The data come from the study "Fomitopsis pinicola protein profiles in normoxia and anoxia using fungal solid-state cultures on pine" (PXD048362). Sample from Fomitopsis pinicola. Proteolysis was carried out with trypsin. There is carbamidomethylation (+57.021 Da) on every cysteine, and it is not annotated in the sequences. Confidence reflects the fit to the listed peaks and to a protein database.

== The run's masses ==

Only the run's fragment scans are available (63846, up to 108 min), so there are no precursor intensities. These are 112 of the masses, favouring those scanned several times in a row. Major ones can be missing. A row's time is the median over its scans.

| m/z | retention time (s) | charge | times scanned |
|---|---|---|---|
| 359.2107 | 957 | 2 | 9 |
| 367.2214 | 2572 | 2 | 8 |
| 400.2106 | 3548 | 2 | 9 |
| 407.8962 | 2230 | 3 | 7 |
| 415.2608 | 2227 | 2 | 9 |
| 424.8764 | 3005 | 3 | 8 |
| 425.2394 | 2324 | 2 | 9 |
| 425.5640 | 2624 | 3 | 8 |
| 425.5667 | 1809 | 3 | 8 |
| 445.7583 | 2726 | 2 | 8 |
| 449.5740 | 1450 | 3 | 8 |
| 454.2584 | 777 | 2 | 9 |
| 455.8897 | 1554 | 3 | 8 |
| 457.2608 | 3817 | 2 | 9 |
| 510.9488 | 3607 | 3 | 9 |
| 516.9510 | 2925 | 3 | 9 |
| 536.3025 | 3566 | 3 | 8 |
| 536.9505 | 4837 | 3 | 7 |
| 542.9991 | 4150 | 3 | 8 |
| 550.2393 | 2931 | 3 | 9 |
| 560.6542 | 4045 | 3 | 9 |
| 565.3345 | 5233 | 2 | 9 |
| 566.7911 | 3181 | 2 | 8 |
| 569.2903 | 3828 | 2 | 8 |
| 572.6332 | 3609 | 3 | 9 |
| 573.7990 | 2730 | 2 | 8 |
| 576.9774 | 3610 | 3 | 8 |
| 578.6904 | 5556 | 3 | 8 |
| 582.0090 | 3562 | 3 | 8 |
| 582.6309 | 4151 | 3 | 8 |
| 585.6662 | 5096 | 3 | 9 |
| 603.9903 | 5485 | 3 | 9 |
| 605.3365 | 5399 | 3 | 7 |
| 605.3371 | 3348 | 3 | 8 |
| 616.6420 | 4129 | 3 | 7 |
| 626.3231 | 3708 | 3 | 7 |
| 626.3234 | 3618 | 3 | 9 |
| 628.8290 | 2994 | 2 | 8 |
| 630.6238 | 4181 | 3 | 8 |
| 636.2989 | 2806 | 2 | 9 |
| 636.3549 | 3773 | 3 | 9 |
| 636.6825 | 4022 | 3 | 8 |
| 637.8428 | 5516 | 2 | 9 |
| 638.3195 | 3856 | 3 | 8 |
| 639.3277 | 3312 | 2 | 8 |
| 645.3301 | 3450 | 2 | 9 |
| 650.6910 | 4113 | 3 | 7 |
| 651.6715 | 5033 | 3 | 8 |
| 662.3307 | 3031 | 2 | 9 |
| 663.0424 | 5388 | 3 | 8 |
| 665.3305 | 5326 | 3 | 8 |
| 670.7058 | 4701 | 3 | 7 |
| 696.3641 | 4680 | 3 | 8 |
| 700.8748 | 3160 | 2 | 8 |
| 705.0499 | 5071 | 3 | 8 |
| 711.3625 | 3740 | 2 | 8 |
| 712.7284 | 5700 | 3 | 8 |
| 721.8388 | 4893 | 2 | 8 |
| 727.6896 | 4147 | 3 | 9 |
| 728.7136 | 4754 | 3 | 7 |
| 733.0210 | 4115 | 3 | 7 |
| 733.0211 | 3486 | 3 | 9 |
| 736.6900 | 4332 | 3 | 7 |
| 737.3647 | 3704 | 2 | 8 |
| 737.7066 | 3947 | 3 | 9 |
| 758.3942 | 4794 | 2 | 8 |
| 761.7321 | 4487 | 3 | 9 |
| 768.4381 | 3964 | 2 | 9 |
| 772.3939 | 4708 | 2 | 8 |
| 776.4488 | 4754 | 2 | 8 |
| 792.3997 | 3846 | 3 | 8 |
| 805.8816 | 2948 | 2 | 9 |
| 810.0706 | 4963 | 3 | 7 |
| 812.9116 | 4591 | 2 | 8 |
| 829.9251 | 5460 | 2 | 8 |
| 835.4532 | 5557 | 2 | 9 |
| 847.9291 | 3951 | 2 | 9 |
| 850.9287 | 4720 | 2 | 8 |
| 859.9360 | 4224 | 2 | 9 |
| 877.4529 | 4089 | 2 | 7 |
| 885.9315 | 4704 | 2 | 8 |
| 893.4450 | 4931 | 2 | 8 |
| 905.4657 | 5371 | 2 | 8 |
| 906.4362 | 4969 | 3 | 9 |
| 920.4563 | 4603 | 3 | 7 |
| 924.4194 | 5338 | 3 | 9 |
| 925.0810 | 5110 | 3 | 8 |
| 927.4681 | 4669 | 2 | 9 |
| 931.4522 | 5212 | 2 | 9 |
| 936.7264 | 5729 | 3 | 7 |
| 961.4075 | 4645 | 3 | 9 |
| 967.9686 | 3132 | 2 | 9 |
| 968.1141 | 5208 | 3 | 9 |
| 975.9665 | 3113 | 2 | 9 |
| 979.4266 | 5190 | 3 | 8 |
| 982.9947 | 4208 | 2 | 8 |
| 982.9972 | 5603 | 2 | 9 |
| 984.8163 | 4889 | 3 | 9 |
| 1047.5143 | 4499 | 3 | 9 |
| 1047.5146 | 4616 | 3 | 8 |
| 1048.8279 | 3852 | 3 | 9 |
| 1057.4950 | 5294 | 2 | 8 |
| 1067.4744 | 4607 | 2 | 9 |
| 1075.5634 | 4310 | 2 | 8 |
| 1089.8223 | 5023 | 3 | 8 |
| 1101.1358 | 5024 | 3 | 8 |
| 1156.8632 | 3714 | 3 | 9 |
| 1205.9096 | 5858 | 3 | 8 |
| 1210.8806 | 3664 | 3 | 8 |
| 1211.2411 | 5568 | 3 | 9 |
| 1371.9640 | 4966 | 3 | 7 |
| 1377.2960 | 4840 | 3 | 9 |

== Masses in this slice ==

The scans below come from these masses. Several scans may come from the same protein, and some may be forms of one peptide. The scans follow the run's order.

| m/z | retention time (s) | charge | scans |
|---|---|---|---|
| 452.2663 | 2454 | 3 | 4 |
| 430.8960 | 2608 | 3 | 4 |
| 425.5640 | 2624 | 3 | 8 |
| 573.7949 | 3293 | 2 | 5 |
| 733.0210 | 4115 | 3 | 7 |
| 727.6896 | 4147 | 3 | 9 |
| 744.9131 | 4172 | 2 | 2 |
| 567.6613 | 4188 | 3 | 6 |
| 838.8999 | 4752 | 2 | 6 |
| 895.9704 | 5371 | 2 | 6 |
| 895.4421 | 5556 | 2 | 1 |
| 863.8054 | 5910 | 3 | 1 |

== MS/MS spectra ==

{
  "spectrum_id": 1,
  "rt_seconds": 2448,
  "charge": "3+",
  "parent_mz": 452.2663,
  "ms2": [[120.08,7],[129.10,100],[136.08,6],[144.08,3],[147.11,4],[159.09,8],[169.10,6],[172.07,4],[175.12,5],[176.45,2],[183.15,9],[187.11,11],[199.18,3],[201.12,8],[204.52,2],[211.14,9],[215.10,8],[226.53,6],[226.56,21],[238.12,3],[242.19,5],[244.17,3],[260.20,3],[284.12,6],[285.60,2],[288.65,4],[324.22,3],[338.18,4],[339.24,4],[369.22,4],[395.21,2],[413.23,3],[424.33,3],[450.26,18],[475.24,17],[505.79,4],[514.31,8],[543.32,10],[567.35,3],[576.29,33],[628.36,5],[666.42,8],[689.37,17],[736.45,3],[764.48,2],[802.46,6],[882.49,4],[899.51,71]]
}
Candidate: VDLKPLITHRY (high)
What each peak is:
m/z 136.08: imm. Y
m/z 183.15: internal PL-CO
m/z 187.11: a2
m/z 211.14: internal PL
m/z 215.10: b2
m/z 238.12: y3++
m/z 242.19: internal LK
m/z 288.65: y4++
m/z 338.18: y2
m/z 339.24: internal LKP
m/z 395.21: internal THR
m/z 450.26: y7++
m/z 475.24: y3
m/z 505.79: y8-NH3++
m/z 514.31: y8++
m/z 576.29: y4
m/z 628.36: y10++
m/z 666.42: b6
m/z 689.37: y5
m/z 802.46: y6
m/z 882.49: y7-NH3
m/z 899.51: y7

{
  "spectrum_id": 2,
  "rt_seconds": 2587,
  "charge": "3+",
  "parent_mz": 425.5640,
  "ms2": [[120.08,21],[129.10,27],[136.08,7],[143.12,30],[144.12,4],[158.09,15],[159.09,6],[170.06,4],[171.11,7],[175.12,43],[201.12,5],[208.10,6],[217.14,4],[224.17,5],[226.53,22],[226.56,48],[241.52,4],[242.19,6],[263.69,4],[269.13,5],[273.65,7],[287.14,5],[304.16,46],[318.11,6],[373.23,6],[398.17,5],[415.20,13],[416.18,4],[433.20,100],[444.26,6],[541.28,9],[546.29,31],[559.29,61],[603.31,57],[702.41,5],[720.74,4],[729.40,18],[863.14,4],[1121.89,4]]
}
Candidate: KLMADLGIEER (high)
What each peak is:
m/z 143.12: internal LG-CO
m/z 144.12: internal LG-CO iso1
m/z 158.09: y1-NH3
m/z 171.11: internal LG
m/z 175.12: y1
m/z 208.10: y3-H2O++
m/z 242.19: b2
m/z 273.65: y4++
m/z 287.14: y2-NH3
m/z 304.16: y2
m/z 318.11: internal MAD
m/z 373.23: b3
m/z 415.20: y3-H2O
m/z 433.20: y3
m/z 444.26: b4
m/z 541.28: b5-H2O
m/z 546.29: y4
m/z 559.29: b5
m/z 603.31: y5
m/z 729.40: b7

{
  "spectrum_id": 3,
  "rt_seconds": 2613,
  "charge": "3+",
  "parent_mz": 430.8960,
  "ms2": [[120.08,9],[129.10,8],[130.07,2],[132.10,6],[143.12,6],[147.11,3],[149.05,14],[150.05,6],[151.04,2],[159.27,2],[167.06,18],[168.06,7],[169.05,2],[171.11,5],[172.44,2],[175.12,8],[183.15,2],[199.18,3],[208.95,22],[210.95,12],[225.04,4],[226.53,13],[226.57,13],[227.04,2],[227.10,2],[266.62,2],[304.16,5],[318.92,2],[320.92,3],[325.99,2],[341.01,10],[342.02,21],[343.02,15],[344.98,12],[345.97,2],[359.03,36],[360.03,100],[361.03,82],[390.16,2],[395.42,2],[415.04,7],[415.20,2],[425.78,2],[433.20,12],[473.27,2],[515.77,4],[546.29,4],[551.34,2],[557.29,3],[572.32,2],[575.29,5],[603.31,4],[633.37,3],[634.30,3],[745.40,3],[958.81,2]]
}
Compared with scan 2, the neutral mass is about 16.00 Da heavier. Recurring here: scan 2's y1, y2, y3, y4 and y5. Shifted by that mass: scan 2's b5 to 575.29, b7 to 745.40.
Candidate: KLM(+15.99)ADLGIEER (fairly high)
What each peak is:
m/z 175.12: y1
m/z 304.16: y2
m/z 415.20: y3-H2O
m/z 433.20: y3
m/z 546.29: y4
m/z 575.29: b5
m/z 603.31: y5
m/z 745.40: b7

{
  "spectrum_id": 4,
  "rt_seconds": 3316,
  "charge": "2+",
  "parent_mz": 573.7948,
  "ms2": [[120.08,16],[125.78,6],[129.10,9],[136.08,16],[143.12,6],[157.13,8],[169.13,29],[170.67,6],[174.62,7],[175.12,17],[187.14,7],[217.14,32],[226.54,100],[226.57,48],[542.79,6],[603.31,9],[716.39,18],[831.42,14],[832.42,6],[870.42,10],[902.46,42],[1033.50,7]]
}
Candidate: LMADLGIEER (high)
What each peak is:
m/z 175.12: y1
m/z 217.14: a2
m/z 603.31: y5
m/z 716.39: y6
m/z 831.42: y7
m/z 902.46: y8
m/z 1033.50: y9

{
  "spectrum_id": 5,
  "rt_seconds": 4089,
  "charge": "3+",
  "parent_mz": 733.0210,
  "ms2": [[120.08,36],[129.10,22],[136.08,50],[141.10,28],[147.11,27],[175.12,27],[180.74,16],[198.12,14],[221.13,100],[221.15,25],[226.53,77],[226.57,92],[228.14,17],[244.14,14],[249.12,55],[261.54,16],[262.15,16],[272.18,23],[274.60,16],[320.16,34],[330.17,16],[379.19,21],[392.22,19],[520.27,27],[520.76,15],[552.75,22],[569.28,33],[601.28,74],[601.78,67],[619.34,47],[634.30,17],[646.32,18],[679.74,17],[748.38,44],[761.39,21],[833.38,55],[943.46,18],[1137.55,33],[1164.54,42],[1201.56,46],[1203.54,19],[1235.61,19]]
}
Candidate: TFAATDIYLPPPM(+15.99)EKDESR (fairly high)
What each peak is:
m/z 120.08: imm. F
m/z 136.08: imm. Y
m/z 175.12: y1
m/z 221.13: a2
m/z 244.14: y2-H2O
m/z 249.12: b2
m/z 262.15: y2
m/z 320.16: b3
m/z 330.17: internal TDI
m/z 552.75: y9++
m/z 569.28: y10-CH4SO++
m/z 601.28: y10++
m/z 1137.55: y10-CH4SO
m/z 1201.56: y10

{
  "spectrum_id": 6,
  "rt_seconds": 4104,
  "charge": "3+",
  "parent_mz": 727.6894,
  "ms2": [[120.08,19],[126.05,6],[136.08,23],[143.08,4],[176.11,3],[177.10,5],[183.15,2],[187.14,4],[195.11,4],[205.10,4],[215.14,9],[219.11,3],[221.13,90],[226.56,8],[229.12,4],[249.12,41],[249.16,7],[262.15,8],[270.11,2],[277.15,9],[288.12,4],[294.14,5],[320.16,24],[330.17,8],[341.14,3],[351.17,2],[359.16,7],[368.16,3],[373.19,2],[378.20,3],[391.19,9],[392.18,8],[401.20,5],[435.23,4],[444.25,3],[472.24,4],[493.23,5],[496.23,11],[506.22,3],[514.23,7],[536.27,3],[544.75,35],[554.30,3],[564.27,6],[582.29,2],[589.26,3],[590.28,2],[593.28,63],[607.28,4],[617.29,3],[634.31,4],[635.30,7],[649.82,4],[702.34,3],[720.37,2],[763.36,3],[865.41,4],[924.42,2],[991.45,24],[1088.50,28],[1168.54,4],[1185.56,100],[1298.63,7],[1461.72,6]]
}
Relative to scan 5, the neutral mass is about 15.99 Da lighter. The peaks in common include that scan's b2, b3 and y2. Moved by the same mass, divided by the ion's charge: that scan's y9++ to 544.75, y10 to 1185.56, y10++ to 593.28.
Candidate: TFAATDIYLPPPMEKDESR (high)
What each peak is:
m/z 120.08: imm. F
m/z 136.08: imm. Y
m/z 143.08: internal AA
m/z 195.11: internal PP
m/z 219.11: internal FA
m/z 221.13: a2
m/z 249.12: b2
m/z 249.16: internal IY-CO
m/z 262.15: y2
m/z 270.11: internal ATD-H2O
m/z 277.15: internal IY
m/z 288.12: internal ATD
m/z 320.16: b3
m/z 330.17: internal TDI
m/z 359.16: internal AATD
m/z 373.19: b4-H2O
m/z 391.19: b4
m/z 392.18: internal DIY
m/z 401.20: internal ATDI
m/z 493.23: internal TDIY
m/z 496.23: y8++
m/z 506.22: y4
m/z 544.75: y9++
m/z 589.26: b6-H2O
m/z 593.28: y10++
m/z 607.28: b6
m/z 617.29: y5-NH3
m/z 634.31: y5
m/z 649.82: y11++
m/z 702.34: b7-H2O
m/z 763.36: y6
m/z 865.41: b8-H2O
m/z 991.45: y8
m/z 1088.50: y9
m/z 1168.54: y10-NH3
m/z 1185.56: y10
m/z 1298.63: y11
m/z 1461.72: y12

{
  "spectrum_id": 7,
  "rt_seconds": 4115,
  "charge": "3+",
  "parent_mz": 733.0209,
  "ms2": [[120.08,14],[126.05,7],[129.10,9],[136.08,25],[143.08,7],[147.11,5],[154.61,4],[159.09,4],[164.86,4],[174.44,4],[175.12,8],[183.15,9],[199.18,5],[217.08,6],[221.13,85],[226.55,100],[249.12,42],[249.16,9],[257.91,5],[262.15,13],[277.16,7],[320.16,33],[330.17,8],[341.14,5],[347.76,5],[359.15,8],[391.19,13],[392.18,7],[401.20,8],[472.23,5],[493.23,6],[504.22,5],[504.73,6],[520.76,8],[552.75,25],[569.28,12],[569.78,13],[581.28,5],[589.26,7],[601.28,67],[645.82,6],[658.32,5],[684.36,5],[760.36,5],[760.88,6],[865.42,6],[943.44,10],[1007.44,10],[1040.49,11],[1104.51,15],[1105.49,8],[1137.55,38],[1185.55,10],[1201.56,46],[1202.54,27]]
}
Same precursor as scan 5 and at about the same time. Shared peaks include that scan's b2, b3, y1, y2, y9++, y10 and y10++.
Candidate: TFAATDIYLPPPM(+15.99)EKDESR (fairly high)
What each peak is:
m/z 120.08: imm. F
m/z 136.08: imm. Y
m/z 143.08: internal AA
m/z 175.12: y1
m/z 217.08: internal TD
m/z 221.13: a2
m/z 249.12: b2
m/z 262.15: y2
m/z 277.16: internal IY
m/z 320.16: b3
m/z 330.17: internal TDI
m/z 359.15: internal AATD
m/z 391.19: b4
m/z 392.18: internal DIY
m/z 401.20: internal ATDI
m/z 493.23: internal TDIY
m/z 504.22: y8++
m/z 504.73: y8++ iso1
m/z 552.75: y9++
m/z 569.28: y10-CH4SO++
m/z 569.78: y10-CH4SO++ iso1
m/z 589.26: b6-H2O
m/z 601.28: y10++
m/z 865.42: b8-H2O
m/z 943.44: y8-CH4SO
m/z 1007.44: y8
m/z 1104.51: y9
m/z 1137.55: y10-CH4SO
m/z 1201.56: y10

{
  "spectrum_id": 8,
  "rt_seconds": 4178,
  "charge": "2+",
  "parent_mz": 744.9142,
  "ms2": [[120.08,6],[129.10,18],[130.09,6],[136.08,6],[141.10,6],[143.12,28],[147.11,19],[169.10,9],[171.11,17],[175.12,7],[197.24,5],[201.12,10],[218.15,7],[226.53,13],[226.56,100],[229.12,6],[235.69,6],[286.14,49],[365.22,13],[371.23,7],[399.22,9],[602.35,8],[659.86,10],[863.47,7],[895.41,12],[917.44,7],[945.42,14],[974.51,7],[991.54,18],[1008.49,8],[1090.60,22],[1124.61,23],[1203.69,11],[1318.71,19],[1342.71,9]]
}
Candidate: AVDIVQNRLDFAK (high)
What each peak is:
m/z 120.08: imm. F
m/z 129.10: y1-H2O
m/z 130.09: y1-NH3
m/z 143.12: a2
m/z 147.11: y1
m/z 171.11: b2
m/z 201.12: y2-NH3
m/z 218.15: y2
m/z 229.12: internal DI
m/z 286.14: b3
m/z 365.22: y3
m/z 371.23: a4
m/z 399.22: b4
m/z 602.35: y10++
m/z 659.86: y11++
m/z 863.47: y7
m/z 974.51: y8-NH3
m/z 991.54: y8
m/z 1090.60: y9
m/z 1124.61: b10
m/z 1203.69: y10
m/z 1318.71: y11
m/z 1342.71: b12

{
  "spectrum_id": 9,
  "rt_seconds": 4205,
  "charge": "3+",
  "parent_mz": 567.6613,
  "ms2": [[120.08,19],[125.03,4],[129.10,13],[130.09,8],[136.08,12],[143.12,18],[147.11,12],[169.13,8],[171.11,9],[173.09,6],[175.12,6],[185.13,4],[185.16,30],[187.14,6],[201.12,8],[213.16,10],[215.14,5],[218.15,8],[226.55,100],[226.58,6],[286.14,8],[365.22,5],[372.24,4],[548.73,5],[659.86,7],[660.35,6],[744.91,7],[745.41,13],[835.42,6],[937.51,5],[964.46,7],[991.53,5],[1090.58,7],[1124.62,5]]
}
Against scan 8, the neutral mass is about 212.15 Da heavier. Shared peaks include that scan's y1, y2, y3, y8, y9 and y11++.
Candidate: VIAVDIVQNRLDFAK (high)
What each peak is:
m/z 120.08: imm. F
m/z 129.10: y1-H2O
m/z 130.09: y1-NH3
m/z 147.11: y1
m/z 185.16: a2
m/z 201.12: y2-NH3
m/z 213.16: b2
m/z 218.15: y2
m/z 286.14: internal AVD
m/z 365.22: y3
m/z 659.86: y11++
m/z 744.91: y13++
m/z 991.53: y8
m/z 1090.58: y9

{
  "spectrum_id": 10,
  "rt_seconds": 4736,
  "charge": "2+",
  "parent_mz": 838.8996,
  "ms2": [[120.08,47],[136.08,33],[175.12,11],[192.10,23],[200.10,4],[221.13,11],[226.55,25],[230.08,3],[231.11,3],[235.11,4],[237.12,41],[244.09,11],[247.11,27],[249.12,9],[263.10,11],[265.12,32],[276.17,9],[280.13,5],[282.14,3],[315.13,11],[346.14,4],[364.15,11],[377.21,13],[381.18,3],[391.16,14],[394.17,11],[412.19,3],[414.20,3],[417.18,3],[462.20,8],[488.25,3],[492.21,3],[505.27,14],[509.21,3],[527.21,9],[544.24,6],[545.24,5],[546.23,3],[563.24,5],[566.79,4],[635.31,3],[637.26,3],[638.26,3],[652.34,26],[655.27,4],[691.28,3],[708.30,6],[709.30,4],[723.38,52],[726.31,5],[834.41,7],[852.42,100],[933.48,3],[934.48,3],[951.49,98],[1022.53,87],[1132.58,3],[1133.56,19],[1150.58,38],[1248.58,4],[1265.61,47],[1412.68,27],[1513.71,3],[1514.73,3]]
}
Candidate: YTFDQAVEAFQTTR (high)
What each peak is:
m/z 120.08: imm. F
m/z 136.08: imm. Y
m/z 175.12: y1
m/z 200.10: internal QA
m/z 221.13: internal TF-CO
m/z 231.11: internal TF-H2O
m/z 235.11: internal FD-CO
m/z 237.12: a2
m/z 244.09: internal DQ
m/z 247.11: b2-H2O
m/z 249.12: internal TF
m/z 263.10: internal FD
m/z 265.12: b2
m/z 276.17: y2
m/z 315.13: internal DQA
m/z 346.14: internal TFD-H2O
m/z 364.15: internal TFD
m/z 377.21: y3
m/z 391.16: internal FDQ
m/z 394.17: b3-H2O
m/z 412.19: b3
m/z 414.20: internal DQAV
m/z 462.20: internal FDQA
m/z 488.25: y4-NH3
m/z 492.21: internal TFDQ
m/z 505.27: y4
m/z 509.21: b4-H2O
m/z 527.21: b4
m/z 566.79: y10-H2O++
m/z 635.31: y5-NH3
m/z 637.26: b5-H2O
m/z 652.34: y5
m/z 655.27: b5
m/z 708.30: b6-H2O
m/z 723.38: y6
m/z 726.31: b6
m/z 834.41: y7-H2O
m/z 852.42: y7
m/z 933.48: y8-H2O
m/z 934.48: y8-H2O iso1
m/z 951.49: y8
m/z 1022.53: y9
m/z 1132.58: y10-H2O
m/z 1133.56: y10-NH3
m/z 1150.58: y10
m/z 1248.58: y11-NH3
m/z 1265.61: y11
m/z 1412.68: y12

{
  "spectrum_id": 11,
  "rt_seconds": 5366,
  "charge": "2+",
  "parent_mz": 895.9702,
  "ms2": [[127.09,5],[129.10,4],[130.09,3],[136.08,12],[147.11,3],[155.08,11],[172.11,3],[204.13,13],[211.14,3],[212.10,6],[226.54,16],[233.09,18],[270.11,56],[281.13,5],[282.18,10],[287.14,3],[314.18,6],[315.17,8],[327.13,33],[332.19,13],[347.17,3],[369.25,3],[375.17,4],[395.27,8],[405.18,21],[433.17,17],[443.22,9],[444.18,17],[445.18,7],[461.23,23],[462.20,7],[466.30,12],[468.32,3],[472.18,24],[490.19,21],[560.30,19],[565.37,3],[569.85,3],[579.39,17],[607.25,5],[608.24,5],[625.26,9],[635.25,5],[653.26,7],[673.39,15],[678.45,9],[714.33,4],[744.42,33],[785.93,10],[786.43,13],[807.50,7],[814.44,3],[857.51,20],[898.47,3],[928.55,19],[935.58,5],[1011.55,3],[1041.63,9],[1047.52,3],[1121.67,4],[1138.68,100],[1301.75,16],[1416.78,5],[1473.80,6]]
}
Candidate: YGPGDYPLAIALVEQGK (high)
What each peak is:
m/z 127.09: internal GP-CO
m/z 129.10: y1-H2O
m/z 130.09: y1-NH3
m/z 136.08: imm. Y
m/z 147.11: y1
m/z 155.08: internal GP
m/z 204.13: y2
m/z 211.14: internal PL
m/z 212.10: internal GPG
m/z 270.11: internal PGD
m/z 282.18: internal PLA
m/z 314.18: y3-H2O
m/z 315.17: y3-NH3
m/z 327.13: internal GPGD
m/z 332.19: y3
m/z 369.25: internal LAIA
m/z 395.27: internal PLAI
m/z 433.17: internal PGDY
m/z 443.22: y4-H2O
m/z 461.23: y4
m/z 466.30: internal PLAIA
m/z 472.18: b5-H2O
m/z 490.19: b5
m/z 560.30: y5
m/z 569.85: y11++
m/z 579.39: internal PLAIAL
m/z 625.26: a6
m/z 635.25: b6-H2O
m/z 653.26: b6
m/z 673.39: y6
m/z 744.42: y7
m/z 785.93: y15++
m/z 786.43: y15++ iso1
m/z 814.44: y16++
m/z 857.51: y8
m/z 928.55: y9
m/z 1041.63: y10
m/z 1047.52: b10
m/z 1138.68: y11
m/z 1301.75: y12
m/z 1416.78: y13
m/z 1473.80: y14

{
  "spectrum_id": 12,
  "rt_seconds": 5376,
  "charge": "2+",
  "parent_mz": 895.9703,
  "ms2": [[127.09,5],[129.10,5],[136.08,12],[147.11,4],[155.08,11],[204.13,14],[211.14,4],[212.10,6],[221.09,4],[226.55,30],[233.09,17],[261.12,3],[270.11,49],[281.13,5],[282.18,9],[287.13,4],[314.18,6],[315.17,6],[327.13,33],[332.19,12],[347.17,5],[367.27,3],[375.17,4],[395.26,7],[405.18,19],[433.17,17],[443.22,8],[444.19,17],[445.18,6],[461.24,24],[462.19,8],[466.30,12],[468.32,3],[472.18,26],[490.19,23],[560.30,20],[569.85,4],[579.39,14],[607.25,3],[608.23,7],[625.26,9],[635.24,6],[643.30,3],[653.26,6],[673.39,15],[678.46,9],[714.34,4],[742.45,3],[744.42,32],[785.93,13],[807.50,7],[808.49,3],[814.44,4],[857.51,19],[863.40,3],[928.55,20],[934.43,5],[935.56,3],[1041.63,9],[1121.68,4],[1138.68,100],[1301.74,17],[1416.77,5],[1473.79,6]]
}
Same precursor as scan 11 and at about the same time. The peaks in common include scan 11's y10, y11, y11++, y12, y13, y14, y15++ and y16++.
Candidate: YGPGDYPLAIALVEQGK (high)
What each peak is:
m/z 127.09: internal GP-CO
m/z 129.10: y1-H2O
m/z 136.08: imm. Y
m/z 147.11: y1
m/z 155.08: internal GP
m/z 204.13: y2
m/z 211.14: internal PL
m/z 212.10: internal GPG
m/z 221.09: b2
m/z 261.12: internal YP
m/z 270.11: internal PGD
m/z 282.18: internal PLA
m/z 314.18: y3-H2O
m/z 315.17: y3-NH3
m/z 327.13: internal GPGD
m/z 332.19: y3
m/z 347.17: a4
m/z 375.17: b4
m/z 395.26: internal PLAI
m/z 433.17: internal PGDY
m/z 443.22: y4-H2O
m/z 461.24: y4
m/z 466.30: internal PLAIA
m/z 472.18: b5-H2O
m/z 490.19: b5
m/z 560.30: y5
m/z 569.85: y11++
m/z 579.39: internal PLAIAL
m/z 625.26: a6
m/z 653.26: b6
m/z 673.39: y6
m/z 744.42: y7
m/z 785.93: y15++
m/z 814.44: y16++
m/z 857.51: y8
m/z 863.40: b8
m/z 928.55: y9
m/z 934.43: b9
m/z 1041.63: y10
m/z 1138.68: y11
m/z 1301.74: y12
m/z 1416.77: y13
m/z 1473.79: y14

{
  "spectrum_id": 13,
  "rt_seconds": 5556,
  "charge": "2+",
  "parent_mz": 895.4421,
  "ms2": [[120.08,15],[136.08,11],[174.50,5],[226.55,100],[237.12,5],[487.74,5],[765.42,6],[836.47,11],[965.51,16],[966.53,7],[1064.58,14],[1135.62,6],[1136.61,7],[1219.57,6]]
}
Against scan 10, the neutral mass is about 113.09 Da heavier. Shifted by that mass: scan 10's y5 to 765.42 (y6 here), y6 to 836.47 (y7 here), y7 to 965.51 (y8 here), y8 to 1064.58 (y9 here), y9 to 1135.62 (y10 here).
Candidate: YTFDQAVEAFQTTRL (fairly high)
What each peak is:
m/z 120.08: imm. F
m/z 136.08: imm. Y
m/z 237.12: a2
m/z 765.42: y6
m/z 836.47: y7
m/z 965.51: y8
m/z 1064.58: y9
m/z 1135.62: y10

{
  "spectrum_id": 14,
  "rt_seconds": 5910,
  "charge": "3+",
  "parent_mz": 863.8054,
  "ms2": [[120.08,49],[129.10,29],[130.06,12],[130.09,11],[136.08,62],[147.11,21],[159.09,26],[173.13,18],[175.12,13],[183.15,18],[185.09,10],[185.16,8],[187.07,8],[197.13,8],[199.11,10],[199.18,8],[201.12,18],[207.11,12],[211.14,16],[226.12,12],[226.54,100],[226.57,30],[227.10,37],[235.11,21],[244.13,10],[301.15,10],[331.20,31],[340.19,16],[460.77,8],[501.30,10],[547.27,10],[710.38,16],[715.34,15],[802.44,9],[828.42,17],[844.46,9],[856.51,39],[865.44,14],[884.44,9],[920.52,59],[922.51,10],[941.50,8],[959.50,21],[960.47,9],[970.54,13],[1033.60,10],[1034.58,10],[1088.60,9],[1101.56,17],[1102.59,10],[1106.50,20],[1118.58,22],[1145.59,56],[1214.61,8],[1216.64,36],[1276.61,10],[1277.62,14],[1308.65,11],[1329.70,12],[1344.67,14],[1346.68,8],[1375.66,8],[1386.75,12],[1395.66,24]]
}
Candidate: IGGTFVQVGMGAPEIVLPITTM(+15.99)LTK (fairly high)
What each peak is:
m/z 120.08: imm. F
m/z 129.10: y1-H2O
m/z 130.09: y1-NH3
m/z 147.11: y1
m/z 460.77: y8++
m/z 710.38: y6
m/z 802.44: b8
m/z 856.51: y8-CH4SO
m/z 920.52: y8
m/z 1033.60: y9
m/z 1101.56: b12-NH3
m/z 1118.58: b12
m/z 1344.67: b14

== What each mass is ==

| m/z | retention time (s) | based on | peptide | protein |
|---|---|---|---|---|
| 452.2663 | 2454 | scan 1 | VDLKPLITHRY | Enoyl reductase (ER) domain-containing protein (S8FR83) |
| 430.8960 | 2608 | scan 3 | KLM(+15.99)ADLGIEER | Enoyl reductase (ER) domain-containing protein (S8FR83) |
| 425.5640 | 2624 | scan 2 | KLMADLGIEER | Enoyl reductase (ER) domain-containing protein (S8FR83) |
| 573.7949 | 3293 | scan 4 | LMADLGIEER | Enoyl reductase (ER) domain-containing protein (S8FR83) |
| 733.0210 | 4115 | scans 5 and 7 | TFAATDIYLPPPM(+15.99)EKDESR | Enoyl reductase (ER) domain-containing protein (S8FR83) |
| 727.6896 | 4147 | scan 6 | TFAATDIYLPPPMEKDESR | Enoyl reductase (ER) domain-containing protein (S8FR83) |
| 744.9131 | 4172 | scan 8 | AVDIVQNRLDFAK | Enoyl reductase (ER) domain-containing protein (S8FR83) |
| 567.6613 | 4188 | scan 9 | VIAVDIVQNRLDFAK | Enoyl reductase (ER) domain-containing protein (S8FR83) |
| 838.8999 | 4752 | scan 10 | YTFDQAVEAFQTTR | Enoyl reductase (ER) domain-containing protein (S8FR83) |
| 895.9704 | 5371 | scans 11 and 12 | YGPGDYPLAIALVEQGK | Enoyl reductase (ER) domain-containing protein (S8FR83) |
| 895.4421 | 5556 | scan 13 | YTFDQAVEAFQTTRL | Enoyl reductase (ER) domain-containing protein (S8FR83) |
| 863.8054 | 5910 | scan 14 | IGGTFVQVGMGAPEIVLPITTM(+15.99)LTK | Enoyl reductase (ER) domain-containing protein (S8FR83) |

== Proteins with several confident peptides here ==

- Scans 1, 2, 3, 4, 5, 6, 7, 8, 9, 10, 11, 12, 13 and 14: 10 peptides of Enoyl reductase (ER) domain-containing protein (FOMPIDRAFT_1022297, S8FR83, Fomitopsis schrenkii). These scans cover residues 196-229, 239-249, 276-300 and 310-351 of its 375 residues.